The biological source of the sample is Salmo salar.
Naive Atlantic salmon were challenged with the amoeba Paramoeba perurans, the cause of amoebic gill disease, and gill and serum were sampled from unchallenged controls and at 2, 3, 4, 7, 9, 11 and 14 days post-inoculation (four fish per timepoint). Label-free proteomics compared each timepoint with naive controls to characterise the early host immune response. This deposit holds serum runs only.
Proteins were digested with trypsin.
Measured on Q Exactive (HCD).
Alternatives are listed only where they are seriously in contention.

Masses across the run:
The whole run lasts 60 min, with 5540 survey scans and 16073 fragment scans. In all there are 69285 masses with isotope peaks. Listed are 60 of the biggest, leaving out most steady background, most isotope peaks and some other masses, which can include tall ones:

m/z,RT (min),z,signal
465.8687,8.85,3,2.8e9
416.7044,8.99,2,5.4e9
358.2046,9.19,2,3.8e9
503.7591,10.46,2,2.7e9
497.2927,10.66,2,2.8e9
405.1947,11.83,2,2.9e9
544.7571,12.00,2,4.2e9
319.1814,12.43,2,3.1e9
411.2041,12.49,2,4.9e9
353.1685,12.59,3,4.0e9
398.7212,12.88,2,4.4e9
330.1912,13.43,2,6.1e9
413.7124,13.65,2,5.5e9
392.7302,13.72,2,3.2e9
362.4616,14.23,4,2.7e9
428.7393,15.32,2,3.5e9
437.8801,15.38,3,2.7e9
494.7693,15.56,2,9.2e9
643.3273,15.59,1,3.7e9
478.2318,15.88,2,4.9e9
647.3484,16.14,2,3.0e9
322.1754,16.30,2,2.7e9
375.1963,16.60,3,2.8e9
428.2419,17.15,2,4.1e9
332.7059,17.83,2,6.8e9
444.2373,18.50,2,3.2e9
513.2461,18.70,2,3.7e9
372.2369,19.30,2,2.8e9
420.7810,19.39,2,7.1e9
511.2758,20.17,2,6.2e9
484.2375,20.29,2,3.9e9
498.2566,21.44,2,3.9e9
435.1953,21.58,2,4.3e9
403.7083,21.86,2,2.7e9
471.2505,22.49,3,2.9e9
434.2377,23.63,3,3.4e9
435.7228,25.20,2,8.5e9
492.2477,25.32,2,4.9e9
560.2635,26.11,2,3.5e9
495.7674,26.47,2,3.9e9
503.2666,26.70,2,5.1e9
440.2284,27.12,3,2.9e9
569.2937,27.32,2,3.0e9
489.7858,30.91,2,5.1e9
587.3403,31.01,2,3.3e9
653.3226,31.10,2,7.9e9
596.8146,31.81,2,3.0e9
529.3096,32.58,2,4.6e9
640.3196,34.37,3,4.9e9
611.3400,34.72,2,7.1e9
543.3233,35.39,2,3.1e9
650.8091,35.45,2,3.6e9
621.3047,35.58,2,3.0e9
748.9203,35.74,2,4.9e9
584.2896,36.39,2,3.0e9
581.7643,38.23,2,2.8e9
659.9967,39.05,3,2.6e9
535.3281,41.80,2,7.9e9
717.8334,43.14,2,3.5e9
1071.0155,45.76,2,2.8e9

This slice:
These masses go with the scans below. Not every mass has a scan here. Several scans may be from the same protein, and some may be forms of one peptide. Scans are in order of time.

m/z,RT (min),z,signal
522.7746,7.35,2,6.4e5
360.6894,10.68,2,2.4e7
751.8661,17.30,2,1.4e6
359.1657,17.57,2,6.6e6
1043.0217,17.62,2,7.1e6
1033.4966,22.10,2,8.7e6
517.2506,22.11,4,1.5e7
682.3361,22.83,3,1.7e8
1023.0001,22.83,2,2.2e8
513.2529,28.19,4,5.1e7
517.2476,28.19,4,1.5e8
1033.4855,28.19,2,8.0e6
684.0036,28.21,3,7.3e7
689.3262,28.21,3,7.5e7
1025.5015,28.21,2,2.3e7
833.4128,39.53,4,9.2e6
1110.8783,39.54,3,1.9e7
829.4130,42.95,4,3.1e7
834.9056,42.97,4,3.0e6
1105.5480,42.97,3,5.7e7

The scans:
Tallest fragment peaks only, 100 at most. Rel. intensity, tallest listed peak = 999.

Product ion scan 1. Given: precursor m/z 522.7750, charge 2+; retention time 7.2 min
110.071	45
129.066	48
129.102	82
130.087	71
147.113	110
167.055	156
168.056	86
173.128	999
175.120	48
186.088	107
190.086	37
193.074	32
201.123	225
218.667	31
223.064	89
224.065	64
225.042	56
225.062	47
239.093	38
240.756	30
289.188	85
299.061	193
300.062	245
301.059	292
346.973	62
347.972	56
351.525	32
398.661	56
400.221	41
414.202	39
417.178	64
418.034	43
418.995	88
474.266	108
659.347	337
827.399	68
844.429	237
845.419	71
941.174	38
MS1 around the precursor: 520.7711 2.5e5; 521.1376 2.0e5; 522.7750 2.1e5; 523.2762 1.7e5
Peak identities: y1 = 147.113 | y3 = 289.188 | y5 = 474.266 | y7 = 659.347 | y9 = 844.429 | b2 = 201.123 | b9 = 827.399 | y1-H2O = 129.102 | y1-NH3 = 130.087 | y4-NH3 = 400.221 | y9-NH3^2+ = 414.202 | a2 = 173.128 | internal-GQ = 186.088
Possible peptides:
1) SLGQGQGQAAK - very strong

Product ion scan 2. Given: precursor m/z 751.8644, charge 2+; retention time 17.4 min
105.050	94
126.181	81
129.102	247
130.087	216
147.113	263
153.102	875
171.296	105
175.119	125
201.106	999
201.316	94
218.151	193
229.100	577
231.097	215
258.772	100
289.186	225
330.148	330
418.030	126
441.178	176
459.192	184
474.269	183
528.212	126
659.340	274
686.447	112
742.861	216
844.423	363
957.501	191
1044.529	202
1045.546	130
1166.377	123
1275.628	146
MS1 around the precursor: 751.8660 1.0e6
Against scan 1, the neutral mass is about 458.18 Da heavier. The peaks in common include scan 1's y1, y3, y5, y7 and y9.
Peak identities: y1 = 147.113 | y2 = 218.151 | y3 = 289.186 | y5 = 474.269 | y7 = 659.340 | y9 = 844.423 | y10 = 957.501 | y11 = 1044.529 | b2 = 229.100 | b3 = 330.148 | b4 = 459.192 | y1-H2O = 129.102 | y1-NH3 = 130.087 | b4-H2O = 441.178 | b5-H2O = 528.212 | a2 = 201.106 | p-H2O^2+ = 742.861 | internal-TE = 231.097
Possible peptides:
1) PMTESLGQGQGQAAK - very strong

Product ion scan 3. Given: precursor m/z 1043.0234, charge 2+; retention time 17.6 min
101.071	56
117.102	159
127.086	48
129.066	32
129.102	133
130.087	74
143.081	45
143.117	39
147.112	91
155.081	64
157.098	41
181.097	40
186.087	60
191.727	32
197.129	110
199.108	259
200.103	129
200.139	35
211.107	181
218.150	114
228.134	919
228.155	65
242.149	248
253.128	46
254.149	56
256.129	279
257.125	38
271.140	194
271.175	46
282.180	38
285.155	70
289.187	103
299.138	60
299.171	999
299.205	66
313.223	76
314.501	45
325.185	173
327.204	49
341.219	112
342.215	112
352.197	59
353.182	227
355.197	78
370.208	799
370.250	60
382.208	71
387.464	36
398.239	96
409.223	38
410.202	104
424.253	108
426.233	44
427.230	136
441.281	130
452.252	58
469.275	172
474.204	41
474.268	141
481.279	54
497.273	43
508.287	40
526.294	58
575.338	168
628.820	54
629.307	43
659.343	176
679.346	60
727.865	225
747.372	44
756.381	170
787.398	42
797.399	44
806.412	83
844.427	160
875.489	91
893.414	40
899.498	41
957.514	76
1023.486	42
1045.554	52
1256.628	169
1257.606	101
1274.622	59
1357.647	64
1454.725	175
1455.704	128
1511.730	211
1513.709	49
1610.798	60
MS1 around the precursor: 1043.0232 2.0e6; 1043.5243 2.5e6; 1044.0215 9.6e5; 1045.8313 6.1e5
Relative to scan 2, the neutral mass is about 582.32 Da heavier. Recurring here: scan 2's y1, y2, y3, y5, y7, y9 and y10.
Peak identities: y1 = 147.112 | y2 = 218.150 | y3 = 289.187 | y5 = 474.268 | y7 = 659.343 | y8 = 787.398 | y9 = 844.427 | y10 = 957.514 | y13 = 1274.622 | b2 = 228.134 | b3 = 299.171 | b4 = 370.208 | b5 = 469.275 | b6 = 526.294 | y1-H2O = 129.102 | y1-NH3 = 130.087 | y13-H2O = 1256.628 | y13-NH3 = 1257.606 | y13-H2O^2+ = 628.820 | y13-NH3^2+ = 629.307 | b2-NH3 = 211.107 | b4-H2O = 352.197 | b4-NH3 = 353.182 | b5-NH3 = 452.252 | b6-H2O = 508.287 | b10-H2O = 1023.486 | a2 = 200.139 | a3 = 271.175 | a4 = 342.215 | a5 = 441.281 | internal-GP-CO = 127.086 | internal-AA = 143.081 | internal-GP = 155.081 | internal-VG = 157.098 | internal-GQ = 186.087 | internal-QA = 200.103 | internal-AAV = 242.149 | internal-VGP = 254.149 | internal-GQA = 257.125 | internal-QAA = 271.140 | internal-AVGP = 325.185 | imm. Q = 101.071
Possible peptides:
1) VQAAVGPM[Carbamidomethyl]TESLGQGQGQAAK - moderate

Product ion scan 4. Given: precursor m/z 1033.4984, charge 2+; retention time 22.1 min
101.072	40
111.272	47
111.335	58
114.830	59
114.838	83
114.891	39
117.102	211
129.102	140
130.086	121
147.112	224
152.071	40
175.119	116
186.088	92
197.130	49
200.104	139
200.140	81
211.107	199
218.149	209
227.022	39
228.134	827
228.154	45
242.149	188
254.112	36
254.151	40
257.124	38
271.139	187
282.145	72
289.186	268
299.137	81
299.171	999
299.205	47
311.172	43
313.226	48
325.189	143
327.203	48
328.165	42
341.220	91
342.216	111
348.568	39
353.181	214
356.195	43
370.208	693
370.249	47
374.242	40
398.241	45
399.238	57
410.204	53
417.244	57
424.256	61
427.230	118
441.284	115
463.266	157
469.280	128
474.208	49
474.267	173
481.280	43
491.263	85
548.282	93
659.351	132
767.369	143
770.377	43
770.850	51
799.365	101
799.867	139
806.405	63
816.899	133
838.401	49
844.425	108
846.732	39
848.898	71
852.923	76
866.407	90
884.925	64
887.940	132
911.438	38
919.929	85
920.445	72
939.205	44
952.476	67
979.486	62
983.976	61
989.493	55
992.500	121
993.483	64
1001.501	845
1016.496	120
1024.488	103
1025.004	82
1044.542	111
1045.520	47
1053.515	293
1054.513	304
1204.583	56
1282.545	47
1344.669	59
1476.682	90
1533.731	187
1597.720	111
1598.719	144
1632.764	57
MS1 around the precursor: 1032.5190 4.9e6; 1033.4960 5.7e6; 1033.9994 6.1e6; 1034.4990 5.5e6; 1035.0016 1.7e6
Against scan 2, this peptide measures about 563.27 Da heavier. Shared peaks include scan 2's y1, y2, y3, y5, y7, y9 and y11.
Peak identities: y1 = 147.112 | y2 = 218.149 | y3 = 289.186 | y4 = 417.244 | y5 = 474.267 | y7 = 659.351 | y9 = 844.425 | y11 = 1044.542 | y15^2+ = 770.850 | y16 = 1597.720 | y16^2+ = 799.365 | y17^2+ = 848.898 | y19^2+ = 919.929 | b2 = 228.134 | b3 = 299.171 | b4 = 370.208 | b5 = 469.280 | y1-H2O = 129.102 | y1-NH3 = 130.086 | y16-CH4SO = 1533.731 | y16-CH4SO^2+ = 767.369 | y17-CH4SO^2+ = 816.899 | y19-CH4SO^2+ = 887.940 | b2-NH3 = 211.107 | b3-NH3 = 282.145 | b4-NH3 = 353.181 | a2 = 200.140 | a5 = 441.284 | p-CH4SO^2+ = 1001.501 | p-H2O^2+ = 1024.488 | internal-GQ = 186.088 | internal-QA = 200.104 | internal-AAV = 242.149 | internal-VGP = 254.151 | internal-GQA = 257.124 | internal-QAA = 271.139 | internal-AVGP = 325.189 | internal-LGQG = 356.195 | imm. Q = 101.072 | y16^2+ isotope = 799.867 | y16 isotope = 1598.719
Possible peptides:
1) VQAAVGPM[Oxidation]TESLGQGQGQAAK with a sodium ion in place of a proton (+21.982 Da) (unlocalised) - strong

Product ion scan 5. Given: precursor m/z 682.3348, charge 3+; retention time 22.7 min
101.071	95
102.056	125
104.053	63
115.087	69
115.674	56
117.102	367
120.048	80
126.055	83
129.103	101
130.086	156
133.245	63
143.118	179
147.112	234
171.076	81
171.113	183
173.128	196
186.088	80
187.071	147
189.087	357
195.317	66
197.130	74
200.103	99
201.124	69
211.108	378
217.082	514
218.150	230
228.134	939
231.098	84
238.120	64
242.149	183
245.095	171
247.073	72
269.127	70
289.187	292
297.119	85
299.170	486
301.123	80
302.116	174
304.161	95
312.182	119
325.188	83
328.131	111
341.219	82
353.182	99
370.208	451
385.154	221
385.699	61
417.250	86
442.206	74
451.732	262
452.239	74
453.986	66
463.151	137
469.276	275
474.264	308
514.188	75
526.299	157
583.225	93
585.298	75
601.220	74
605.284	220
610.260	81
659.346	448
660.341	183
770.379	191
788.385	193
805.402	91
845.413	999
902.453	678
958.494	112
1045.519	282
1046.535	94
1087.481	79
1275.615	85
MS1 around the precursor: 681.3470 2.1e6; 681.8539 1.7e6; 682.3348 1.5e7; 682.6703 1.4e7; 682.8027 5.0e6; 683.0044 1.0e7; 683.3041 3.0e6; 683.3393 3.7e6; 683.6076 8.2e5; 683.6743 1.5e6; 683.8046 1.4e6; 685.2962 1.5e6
Peak identities: y1 = 147.112 | y2 = 218.150 | y3 = 289.187 | y4 = 417.250 | y5 = 474.264 | y7 = 659.346 | y8 = 788.385 | y9 = 845.413 | y10 = 958.494 | y11 = 1045.519 | y13 = 1275.615 | b2 = 228.134 | b3 = 299.170 | b4 = 370.208 | b5 = 469.276 | b6 = 526.299 | b8 = 770.379 | y1-H2O = 129.103 | y1-NH3 = 130.086 | y2-NH3 = 201.124 | y6-NH3 = 585.298 | b2-NH3 = 211.108 | b4-NH3 = 353.182 | internal-AV-CO = 143.118 | internal-AV = 171.113 | internal-GQ = 186.088 | internal-GE = 187.071 | internal-QA = 200.103 | internal-TE = 231.098 | internal-AAV = 242.149 | internal-PM[Oxidation] = 245.095 | internal-GPM[Oxidation] = 302.116 | internal-AVGP = 325.188 | imm. Q = 101.071 | imm. E = 102.056 | imm. M = 104.053
Possible peptides:
1) VQAAVGPM[Oxidation]TESLGEGQGQAAK - very strong
Apparently also in the isolation window: SEMDPSITAEER, 2+, precursor 682.80. Ions: b2 = 217.082 | y2 = 304.161 | b4 = 463.151 | y5 = 605.284 | y7 = 805.402 | y8 = 902.453

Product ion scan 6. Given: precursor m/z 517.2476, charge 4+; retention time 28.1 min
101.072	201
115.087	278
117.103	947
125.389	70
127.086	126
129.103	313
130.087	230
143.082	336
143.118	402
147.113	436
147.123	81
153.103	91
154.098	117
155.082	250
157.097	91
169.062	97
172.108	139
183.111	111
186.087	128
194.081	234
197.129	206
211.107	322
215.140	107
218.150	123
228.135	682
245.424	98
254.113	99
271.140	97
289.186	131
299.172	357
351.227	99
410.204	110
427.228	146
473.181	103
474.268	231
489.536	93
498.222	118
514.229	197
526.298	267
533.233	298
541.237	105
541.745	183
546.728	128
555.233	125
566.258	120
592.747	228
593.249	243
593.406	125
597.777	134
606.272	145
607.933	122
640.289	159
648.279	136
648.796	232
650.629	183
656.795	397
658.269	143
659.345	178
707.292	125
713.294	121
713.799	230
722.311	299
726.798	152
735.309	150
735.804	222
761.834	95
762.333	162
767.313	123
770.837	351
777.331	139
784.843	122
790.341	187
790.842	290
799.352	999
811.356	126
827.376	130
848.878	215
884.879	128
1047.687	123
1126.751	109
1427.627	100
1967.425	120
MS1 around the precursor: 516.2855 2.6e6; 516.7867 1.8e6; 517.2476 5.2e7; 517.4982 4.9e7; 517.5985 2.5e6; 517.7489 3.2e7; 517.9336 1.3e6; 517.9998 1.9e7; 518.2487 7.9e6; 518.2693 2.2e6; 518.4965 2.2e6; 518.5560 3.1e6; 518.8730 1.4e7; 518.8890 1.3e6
Relative to scan 2, the neutral mass is about 563.25 Da heavier. Recurring here: scan 2's y1, y2, y3, y5 and y7.
Peak identities: y1 = 147.113 | y2 = 218.150 | y3 = 289.186 | y5 = 474.268 | y7 = 659.345 | y12^2+ = 606.272 | y13^2+ = 656.795 | y14^2+ = 722.311 | y15^2+ = 770.837 | y16^2+ = 799.352 | y17^2+ = 848.878 | b2 = 228.135 | b3 = 299.172 | b6 = 526.298 | y1-H2O = 129.103 | y1-NH3 = 130.087 | y13-NH3^2+ = 648.279 | y14-NH3^2+ = 713.799 | y15-H2O^2+ = 761.834 | y15-NH3^2+ = 762.333 | y16-H2O^2+ = 790.341 | y16-NH3^2+ = 790.842 | b2-NH3 = 211.107 | internal-QAA = 271.140 | imm. Q = 101.072
Possible peptides:
1) VQAAVGPMTESLGQGQGQAAK with a potassium ion in place of a proton (+37.956 Da); the site is not settled - strong

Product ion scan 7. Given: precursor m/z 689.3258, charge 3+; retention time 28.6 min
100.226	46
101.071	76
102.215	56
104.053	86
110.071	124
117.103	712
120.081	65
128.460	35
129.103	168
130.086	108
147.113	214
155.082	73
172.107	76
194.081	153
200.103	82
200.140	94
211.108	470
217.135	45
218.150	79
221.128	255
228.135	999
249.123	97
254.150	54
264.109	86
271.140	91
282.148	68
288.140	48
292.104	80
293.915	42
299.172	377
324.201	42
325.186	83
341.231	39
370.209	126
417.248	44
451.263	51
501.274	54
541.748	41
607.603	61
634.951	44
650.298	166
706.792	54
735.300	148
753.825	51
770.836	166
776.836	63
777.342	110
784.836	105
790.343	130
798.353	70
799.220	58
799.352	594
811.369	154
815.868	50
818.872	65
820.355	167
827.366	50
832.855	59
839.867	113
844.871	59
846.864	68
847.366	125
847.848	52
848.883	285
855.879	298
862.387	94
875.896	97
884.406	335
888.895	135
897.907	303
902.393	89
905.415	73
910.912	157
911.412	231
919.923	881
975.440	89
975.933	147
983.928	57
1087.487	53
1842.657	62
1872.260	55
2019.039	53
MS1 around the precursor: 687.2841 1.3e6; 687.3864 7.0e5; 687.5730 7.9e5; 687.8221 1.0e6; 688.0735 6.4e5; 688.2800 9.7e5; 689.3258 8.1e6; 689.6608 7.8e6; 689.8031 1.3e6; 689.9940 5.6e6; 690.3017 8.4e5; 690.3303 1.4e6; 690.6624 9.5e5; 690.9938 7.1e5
Peak identities: y1 = 147.113 | y2 = 218.150 | y4 = 417.248 | y15^2+ = 770.836 | y16^2+ = 799.352 | y17^2+ = 848.883 | y18^2+ = 884.406 | y19^2+ = 919.923 | b2 = 228.135 | b3 = 299.172 | b4 = 370.209 | y1-H2O = 129.103 | y1-NH3 = 130.086 | y16-H2O^2+ = 790.343 | y18-NH3^2+ = 875.896 | y19-H2O^2+ = 910.912 | y19-NH3^2+ = 911.412 | y20-NH3^2+ = 975.440 | b2-NH3 = 211.108 | b3-NH3 = 282.148 | b5-H2O = 451.263 | a2 = 200.140 | internal-GP = 155.082 | internal-QA-CO = 172.107 | internal-QA = 200.103 | internal-VGP = 254.150 | internal-QAA = 271.140 | internal-AVGP = 325.186 | imm. Q = 101.071 | imm. M = 104.053 | y20-NH3^2+ isotope = 975.933
Possible peptides:
1) VQAAVGPMTESLGQGQGQAAK + a calcium ion in place of two protons (+37.947 Da) (site open) - weak

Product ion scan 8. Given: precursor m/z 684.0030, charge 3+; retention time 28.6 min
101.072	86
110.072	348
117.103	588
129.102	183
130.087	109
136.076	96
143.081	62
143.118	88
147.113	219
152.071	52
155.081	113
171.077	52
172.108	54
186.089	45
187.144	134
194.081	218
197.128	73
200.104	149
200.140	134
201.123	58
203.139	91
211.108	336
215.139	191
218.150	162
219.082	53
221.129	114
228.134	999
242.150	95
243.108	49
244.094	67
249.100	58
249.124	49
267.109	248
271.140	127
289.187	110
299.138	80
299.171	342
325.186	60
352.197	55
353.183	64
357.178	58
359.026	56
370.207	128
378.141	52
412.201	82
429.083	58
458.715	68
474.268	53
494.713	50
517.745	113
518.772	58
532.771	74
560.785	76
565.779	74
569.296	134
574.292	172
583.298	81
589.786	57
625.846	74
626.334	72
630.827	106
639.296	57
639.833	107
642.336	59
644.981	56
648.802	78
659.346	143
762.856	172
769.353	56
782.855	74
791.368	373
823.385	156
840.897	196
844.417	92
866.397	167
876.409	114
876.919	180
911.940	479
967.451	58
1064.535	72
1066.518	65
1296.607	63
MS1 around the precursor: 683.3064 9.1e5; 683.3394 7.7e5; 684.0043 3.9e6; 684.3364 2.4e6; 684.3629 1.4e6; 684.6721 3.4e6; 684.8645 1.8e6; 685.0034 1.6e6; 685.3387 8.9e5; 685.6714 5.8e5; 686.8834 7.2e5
Against scan 4, this peptide measures about 16.00 Da lighter. Recurring here: that scan's b3, b4, y1, y2, y3, y5, y7 and y9. Shifted by that mass, divided by the ion's charge: scan 4's y15^2+ to 762.856, y16^2+ to 791.368, y17^2+ to 840.897, y19^2+ to 911.940.
Peak identities: y1 = 147.113 | y2 = 218.150 | y3 = 289.187 | y5 = 474.268 | y7 = 659.346 | y9 = 844.417 | y13 = 1296.607 | y13^2+ = 648.802 | y15^2+ = 762.856 | y16^2+ = 791.368 | y17^2+ = 840.897 | y18^2+ = 876.409 | y19^2+ = 911.940 | b2 = 228.134 | b3 = 299.171 | b4 = 370.207 | y1-H2O = 129.102 | y1-NH3 = 130.087 | y2-NH3 = 201.123 | y16-NH3^2+ = 782.855 | y20-NH3^2+ = 967.451 | b2-NH3 = 211.108 | b4-H2O = 352.197 | b4-NH3 = 353.183 | a2 = 200.140 | internal-AA = 143.081 | internal-GP = 155.081 | internal-QA-CO = 172.108 | internal-GQ = 186.089 | internal-QA = 200.104 | internal-AAV = 242.150 | internal-GQG = 243.108 | internal-QAA = 271.140 | internal-AVGP = 325.186 | imm. Q = 101.072
Possible peptides:
1) VQAAVGPMTESLGQGQGQAAK and a sodium ion in place of a proton (+21.982 Da), position not fixed by the fragments - strong

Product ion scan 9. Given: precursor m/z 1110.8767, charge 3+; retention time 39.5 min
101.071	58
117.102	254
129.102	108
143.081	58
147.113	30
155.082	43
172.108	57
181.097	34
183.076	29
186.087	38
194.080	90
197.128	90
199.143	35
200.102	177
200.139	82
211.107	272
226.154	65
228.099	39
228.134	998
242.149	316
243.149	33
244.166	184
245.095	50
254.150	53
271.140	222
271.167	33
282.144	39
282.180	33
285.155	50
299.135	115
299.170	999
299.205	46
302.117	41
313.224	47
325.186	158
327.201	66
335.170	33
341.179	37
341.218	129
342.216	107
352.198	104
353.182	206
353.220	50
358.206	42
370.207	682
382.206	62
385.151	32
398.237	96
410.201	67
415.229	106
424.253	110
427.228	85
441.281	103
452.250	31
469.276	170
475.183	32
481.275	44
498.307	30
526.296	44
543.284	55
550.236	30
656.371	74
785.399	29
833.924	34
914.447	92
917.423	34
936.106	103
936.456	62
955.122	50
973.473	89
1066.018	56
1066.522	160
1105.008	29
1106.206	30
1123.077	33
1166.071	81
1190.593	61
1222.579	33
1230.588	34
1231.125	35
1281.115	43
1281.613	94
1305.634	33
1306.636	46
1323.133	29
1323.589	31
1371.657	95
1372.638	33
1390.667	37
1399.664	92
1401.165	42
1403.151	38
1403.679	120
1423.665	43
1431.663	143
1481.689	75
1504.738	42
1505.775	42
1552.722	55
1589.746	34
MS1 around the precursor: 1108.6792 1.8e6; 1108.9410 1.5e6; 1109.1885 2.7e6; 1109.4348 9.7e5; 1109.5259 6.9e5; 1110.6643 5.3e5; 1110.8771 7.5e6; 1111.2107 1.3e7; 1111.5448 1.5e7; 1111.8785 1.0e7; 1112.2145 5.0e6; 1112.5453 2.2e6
Relative to scan 4, the neutral mass is about 1264.63 Da heavier. Recurring here: that scan's b2, b3, b4, b5 and y1. Shifted by that mass, divided by the ion's charge: scan 4's y15^2+ to 1403.151 (y26^2+ here), y16^2+ to 1431.663 (y27^2+ here).
Peak identities: y1 = 147.113 | y2 = 244.166 | y3 = 358.206 | y4 = 415.229 | y5 = 543.284 | y6 = 656.371 | y7 = 785.399 | y8 = 914.447 | y10 = 1190.593 | y11 = 1305.634 | y13 = 1504.738 | y18^2+ = 973.473 | y20^2+ = 1066.018 | y22^2+ = 1166.071 | y23^2+ = 1230.588 | y24^2+ = 1281.115 | y26^2+ = 1403.151 | y27^2+ = 1431.663 | b2 = 228.134 | b3 = 299.170 | b4 = 370.207 | b5 = 469.276 | b6 = 526.296 | y1-H2O = 129.102 | y2-H2O = 226.154 | y3-NH3 = 341.179 | y17-NH3^2+ = 936.456 | b2-NH3 = 211.107 | b3-NH3 = 282.144 | b4-H2O = 352.198 | b4-NH3 = 353.182 | b5-NH3 = 452.250 | b16-H2O = 1552.722 | a2 = 200.139 | a5 = 441.281 | internal-AA = 143.081 | internal-GP = 155.082 | internal-QA-CO = 172.108 | internal-GQ = 186.087 | internal-QA = 200.102 | internal-LQ = 242.149 | internal-PM[Oxidation] = 245.095 | internal-VGP = 254.150 | internal-QAA = 271.140 | internal-GPM[Oxidation] = 302.117 | internal-AVGP = 325.186 | internal-PM[Oxidation]TE = 475.183 | imm. Q = 101.071 | y24^2+ isotope = 1281.613 | y11 isotope = 1306.636
Possible peptides:
1) VQAAVGPM[Oxidation]TESLGQGQGQAAKDYIEELQGNPK - very strong

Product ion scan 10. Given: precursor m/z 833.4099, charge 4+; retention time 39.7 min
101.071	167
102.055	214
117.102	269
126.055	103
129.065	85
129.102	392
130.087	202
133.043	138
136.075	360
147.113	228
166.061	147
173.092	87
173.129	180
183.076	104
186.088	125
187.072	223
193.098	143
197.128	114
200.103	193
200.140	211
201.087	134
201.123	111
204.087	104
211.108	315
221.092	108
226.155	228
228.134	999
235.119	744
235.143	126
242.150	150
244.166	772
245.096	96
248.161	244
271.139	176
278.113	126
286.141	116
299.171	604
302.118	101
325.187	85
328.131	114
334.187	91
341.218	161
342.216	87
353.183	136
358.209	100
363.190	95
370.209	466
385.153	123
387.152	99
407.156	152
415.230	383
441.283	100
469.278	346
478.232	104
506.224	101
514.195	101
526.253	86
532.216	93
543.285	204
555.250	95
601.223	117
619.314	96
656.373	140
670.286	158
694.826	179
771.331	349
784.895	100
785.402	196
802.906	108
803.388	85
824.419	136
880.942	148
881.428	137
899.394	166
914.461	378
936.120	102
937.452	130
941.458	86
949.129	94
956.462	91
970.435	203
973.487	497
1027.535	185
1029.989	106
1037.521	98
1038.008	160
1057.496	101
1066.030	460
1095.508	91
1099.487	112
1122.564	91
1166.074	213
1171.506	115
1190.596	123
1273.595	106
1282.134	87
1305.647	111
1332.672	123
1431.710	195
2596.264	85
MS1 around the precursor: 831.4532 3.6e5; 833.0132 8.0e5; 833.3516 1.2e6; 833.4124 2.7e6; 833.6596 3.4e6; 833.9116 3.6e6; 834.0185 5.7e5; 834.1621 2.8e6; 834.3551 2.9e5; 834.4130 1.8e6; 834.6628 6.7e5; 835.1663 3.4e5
The same neutral mass as scan 9, in a different charge state and at about the same time. Shared peaks include scan 9's y6, y7, y8, y10, y11, y18^2+, y20^2+ and y22^2+.
Peak identities: y1 = 147.113 | y2 = 244.166 | y3 = 358.209 | y4 = 415.230 | y5 = 543.285 | y6 = 656.373 | y7 = 785.402 | y8 = 914.461 | y9 = 1027.535 | y10 = 1190.596 | y11 = 1305.647 | y16^2+ = 880.942 | y18^2+ = 973.487 | y19^2+ = 1037.521 | y20^2+ = 1066.030 | y21^2+ = 1122.564 | y22^2+ = 1166.074 | y27^2+ = 1431.710 | b2 = 228.134 | b3 = 299.171 | b4 = 370.209 | b5 = 469.278 | b25^2+ = 1273.595 | y1-H2O = 129.102 | y1-NH3 = 130.087 | y2-H2O = 226.155 | y5-NH3 = 526.253 | y20-NH3^2+ = 1057.496 | b2-NH3 = 211.108 | b4-NH3 = 353.183 | a2 = 200.140 | a4 = 342.216 | a5 = 441.283 | internal-SL-CO = 173.129 | internal-GQ = 186.088 | internal-QA = 200.103 | internal-SL = 201.123 | internal-LQ = 242.150 | internal-PM[Oxidation] = 245.096 | internal-QAA = 271.139 | internal-GPM[Oxidation] = 302.118 | internal-AVGP = 325.187 | internal-AKDY = 478.232 | imm. Q = 101.071 | imm. E = 102.055 | imm. Y = 136.075
Possible peptides:
1) VQAAVGPM[Oxidation]TESLGQGQGQAAKDYIEELQGNPK - very strong

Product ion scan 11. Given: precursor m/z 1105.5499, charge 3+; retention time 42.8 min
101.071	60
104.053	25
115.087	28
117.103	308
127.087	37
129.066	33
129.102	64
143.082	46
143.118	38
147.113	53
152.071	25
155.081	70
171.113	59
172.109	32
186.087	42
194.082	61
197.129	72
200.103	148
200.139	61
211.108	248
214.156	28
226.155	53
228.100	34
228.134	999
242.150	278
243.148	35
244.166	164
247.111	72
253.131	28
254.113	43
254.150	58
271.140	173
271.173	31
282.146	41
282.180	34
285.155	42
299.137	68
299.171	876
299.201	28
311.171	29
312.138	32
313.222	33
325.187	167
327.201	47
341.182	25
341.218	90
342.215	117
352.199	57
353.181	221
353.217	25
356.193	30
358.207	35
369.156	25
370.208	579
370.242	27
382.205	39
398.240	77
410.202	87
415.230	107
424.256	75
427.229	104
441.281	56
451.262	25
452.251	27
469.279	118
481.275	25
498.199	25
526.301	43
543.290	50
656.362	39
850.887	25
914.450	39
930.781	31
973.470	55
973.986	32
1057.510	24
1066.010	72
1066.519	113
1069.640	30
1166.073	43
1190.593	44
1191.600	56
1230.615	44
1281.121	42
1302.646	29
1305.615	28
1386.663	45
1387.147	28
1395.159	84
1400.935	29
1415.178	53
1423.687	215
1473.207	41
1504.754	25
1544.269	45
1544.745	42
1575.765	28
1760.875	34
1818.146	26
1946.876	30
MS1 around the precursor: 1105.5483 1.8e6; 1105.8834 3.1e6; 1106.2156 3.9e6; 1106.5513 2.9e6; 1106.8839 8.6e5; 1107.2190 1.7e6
Against scan 9, the neutral mass is about 15.98 Da lighter. Shared peaks include that scan's y10, y11, y13, y18^2+, y20^2+, y22^2+, y23^2+ and y24^2+. Shifted by that mass, divided by the ion's charge: scan 9's y26^2+ to 1395.159, y27^2+ to 1423.687.
Peak identities: y1 = 147.113 | y2 = 244.166 | y3 = 358.207 | y4 = 415.230 | y5 = 543.290 | y6 = 656.362 | y8 = 914.450 | y10 = 1190.593 | y11 = 1305.615 | y13 = 1504.754 | y16 = 1760.875 | y18^2+ = 973.470 | y20^2+ = 1066.010 | y22^2+ = 1166.073 | y23^2+ = 1230.615 | y24^2+ = 1281.121 | y26^2+ = 1395.159 | y27^2+ = 1423.687 | y28^2+ = 1473.207 | y30^2+ = 1544.269 | b2 = 228.134 | b3 = 299.171 | b4 = 370.208 | b5 = 469.279 | b6 = 526.301 | b27^2+ = 1386.663 | y1-H2O = 129.102 | y2-H2O = 226.155 | y3-NH3 = 341.182 | y20-NH3^2+ = 1057.510 | y27-NH3^2+ = 1415.178 | b2-NH3 = 211.108 | b3-NH3 = 282.146 | b4-H2O = 352.199 | b4-NH3 = 353.181 | b5-H2O = 451.262 | b5-NH3 = 452.251 | b31-H2O^2+ = 1575.765 | a2 = 200.139 | a3 = 271.173 | a4 = 342.215 | a5 = 441.281 | internal-AA-CO = 115.087 | internal-GP-CO = 127.087 | internal-AA = 143.082 | internal-AV-CO = 143.118 | internal-GP = 155.081 | internal-AV = 171.113 | internal-QA-CO = 172.109 | internal-GQ = 186.087 | internal-QA = 200.103 | internal-LQ-CO = 214.156 | internal-LQ = 242.150 | internal-VGP = 254.150 | internal-QAA = 271.140 | internal-AVGP = 325.187 | internal-LGQG = 356.193 | imm. Q = 101.071 | imm. M = 104.053 | y20^2+ isotope = 1066.519 | y10 isotope = 1191.600
Possible peptides:
1) VQAAVGPMTESLGQGQGQAAKDYIEELQGNPK - very strong

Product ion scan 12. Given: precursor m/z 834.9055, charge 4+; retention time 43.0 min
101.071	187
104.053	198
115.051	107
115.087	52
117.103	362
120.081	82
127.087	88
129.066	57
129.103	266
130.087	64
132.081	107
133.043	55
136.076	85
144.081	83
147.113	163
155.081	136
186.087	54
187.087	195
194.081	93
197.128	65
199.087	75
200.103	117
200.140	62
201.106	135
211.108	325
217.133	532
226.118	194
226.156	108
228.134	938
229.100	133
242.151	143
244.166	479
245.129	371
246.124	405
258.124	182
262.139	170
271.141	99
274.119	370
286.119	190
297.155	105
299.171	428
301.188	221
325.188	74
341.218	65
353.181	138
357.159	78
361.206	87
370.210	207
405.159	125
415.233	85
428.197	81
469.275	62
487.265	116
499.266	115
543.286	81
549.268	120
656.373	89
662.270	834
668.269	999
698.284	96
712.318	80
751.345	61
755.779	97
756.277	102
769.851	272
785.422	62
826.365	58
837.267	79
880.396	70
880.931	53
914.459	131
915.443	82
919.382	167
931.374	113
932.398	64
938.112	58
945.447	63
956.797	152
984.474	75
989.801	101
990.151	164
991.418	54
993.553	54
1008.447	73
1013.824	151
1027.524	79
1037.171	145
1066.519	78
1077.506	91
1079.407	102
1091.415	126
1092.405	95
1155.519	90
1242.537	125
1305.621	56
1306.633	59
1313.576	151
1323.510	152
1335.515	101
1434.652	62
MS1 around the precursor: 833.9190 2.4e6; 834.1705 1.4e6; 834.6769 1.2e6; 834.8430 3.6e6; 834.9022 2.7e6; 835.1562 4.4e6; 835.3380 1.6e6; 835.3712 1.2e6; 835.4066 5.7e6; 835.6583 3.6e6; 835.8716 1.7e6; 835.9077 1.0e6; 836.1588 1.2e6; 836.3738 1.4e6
Peak identities: y1 = 147.113 | y2 = 244.166 | y4 = 415.233 | y5 = 543.286 | y6 = 656.373 | y7 = 785.422 | y8 = 914.459 | y9 = 1027.524 | y11 = 1305.621 | y16^2+ = 880.931 | y27^2+ = 1434.652 | y27^3+ = 956.797 | y28^3+ = 989.801 | y30^3+ = 1037.171 | b2 = 228.134 | b3 = 299.171 | b4 = 370.210 | b5 = 469.275 | y1-H2O = 129.103 | y1-NH3 = 130.087 | y2-H2O = 226.156 | b2-NH3 = 211.108 | b4-NH3 = 353.181 | a2 = 200.140 | internal-AAV = 242.151 | internal-QAA = 271.141 | internal-AVGP = 325.188 | imm. Q = 101.071 | imm. M = 104.053 | imm. Y = 136.076 | y11 isotope = 1306.633
Possible peptides:
1) VQAAVGPMTESLGQGQGQAAKDYIEELQGNPK plus a sodium ion in place of a proton (+21.982 Da), site not determined - weak

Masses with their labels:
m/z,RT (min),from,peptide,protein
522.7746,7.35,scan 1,SLGQGQGQAAK,Apolipoprotein A-II (A0A1S3RYP1)
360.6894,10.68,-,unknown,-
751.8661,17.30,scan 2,PMTESLGQGQGQAAK,Apolipoprotein A-II (A0A1S3RYP1)
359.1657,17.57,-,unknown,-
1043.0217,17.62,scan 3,VQAAVGPM[Carbamidomethyl]TESLGQGQGQAAK (uncertain),"Apolipoprotein A-II (A0A1S3RYP1), if the peptide is right"
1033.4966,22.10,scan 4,VQAAVGPM[Oxidation]TESLGQGQGQAAK with a sodium ion in place of a proton (+21.982 Da) (unlocalised),Apolipoprotein A-II (A0A1S3RYP1)
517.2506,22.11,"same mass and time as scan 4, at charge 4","VQAAVGPM[Oxidation]TESLGQGQGQAAK plus a sodium ion in place of a proton (+21.982 Da), site not determined",Apolipoprotein A-II (A0A1S3RYP1)
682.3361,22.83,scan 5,VQAAVGPM[Oxidation]TESLGEGQGQAAK,Apolipoprotein A-II (A0A1S3RYP1) (or a close relative)
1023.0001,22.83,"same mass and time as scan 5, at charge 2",VQAAVGPM[Oxidation]TESLGEGQGQAAK,Apolipoprotein A-II (A0A1S3RYP1) (or a close relative)
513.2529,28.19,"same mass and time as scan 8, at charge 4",VQAAVGPMTESLGQGQGQAAK with a sodium ion in place of a proton (+21.982 Da) (unlocalised),Apolipoprotein A-II (A0A1S3RYP1)
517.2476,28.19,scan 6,"VQAAVGPMTESLGQGQGQAAK and a potassium ion in place of a proton (+37.956 Da), position not fixed by the fragments",Apolipoprotein A-II (A0A1S3RYP1)
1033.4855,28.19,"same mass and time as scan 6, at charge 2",VQAAVGPMTESLGQGQGQAAK with a potassium ion in place of a proton (+37.956 Da); the site is not settled,Apolipoprotein A-II (A0A1S3RYP1)
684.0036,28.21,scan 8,"VQAAVGPMTESLGQGQGQAAK plus a sodium ion in place of a proton (+21.982 Da), site not determined",Apolipoprotein A-II (A0A1S3RYP1)
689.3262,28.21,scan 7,VQAAVGPMTESLGQGQGQAAK with a calcium ion in place of two protons (+37.947 Da); the site is not settled (only a guess),"Apolipoprotein A-II (A0A1S3RYP1), if the peptide is right"
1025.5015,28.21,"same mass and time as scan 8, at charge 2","VQAAVGPMTESLGQGQGQAAK, carrying a sodium ion in place of a proton (+21.982 Da) at an undetermined site",Apolipoprotein A-II (A0A1S3RYP1)
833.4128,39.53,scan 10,VQAAVGPM[Oxidation]TESLGQGQGQAAKDYIEELQGNPK,Apolipoprotein A-II (A0A1S3RYP1)
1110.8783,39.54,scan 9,VQAAVGPM[Oxidation]TESLGQGQGQAAKDYIEELQGNPK,Apolipoprotein A-II (A0A1S3RYP1)
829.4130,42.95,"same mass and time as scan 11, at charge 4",VQAAVGPMTESLGQGQGQAAKDYIEELQGNPK,Apolipoprotein A-II (A0A1S3RYP1)
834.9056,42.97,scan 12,VQAAVGPMTESLGQGQGQAAKDYIEELQGNPK + a sodium ion in place of a proton (+21.982 Da) (site open) (only a guess),"Apolipoprotein A-II (A0A1S3RYP1), if the peptide is right"
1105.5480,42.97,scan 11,VQAAVGPMTESLGQGQGQAAKDYIEELQGNPK,Apolipoprotein A-II (A0A1S3RYP1)

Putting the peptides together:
- Scans 1, 2, 4, 5, 6, 8, 9, 10 and 11: 5 peptides of Apolipoprotein A-II (LOC106605687, A0A1S3RYP1). These scans cover residues 93-124 of its 185 residues. 1 of the peptides could also come from a close relative. Scans 3, 7 and 12 may belong here too.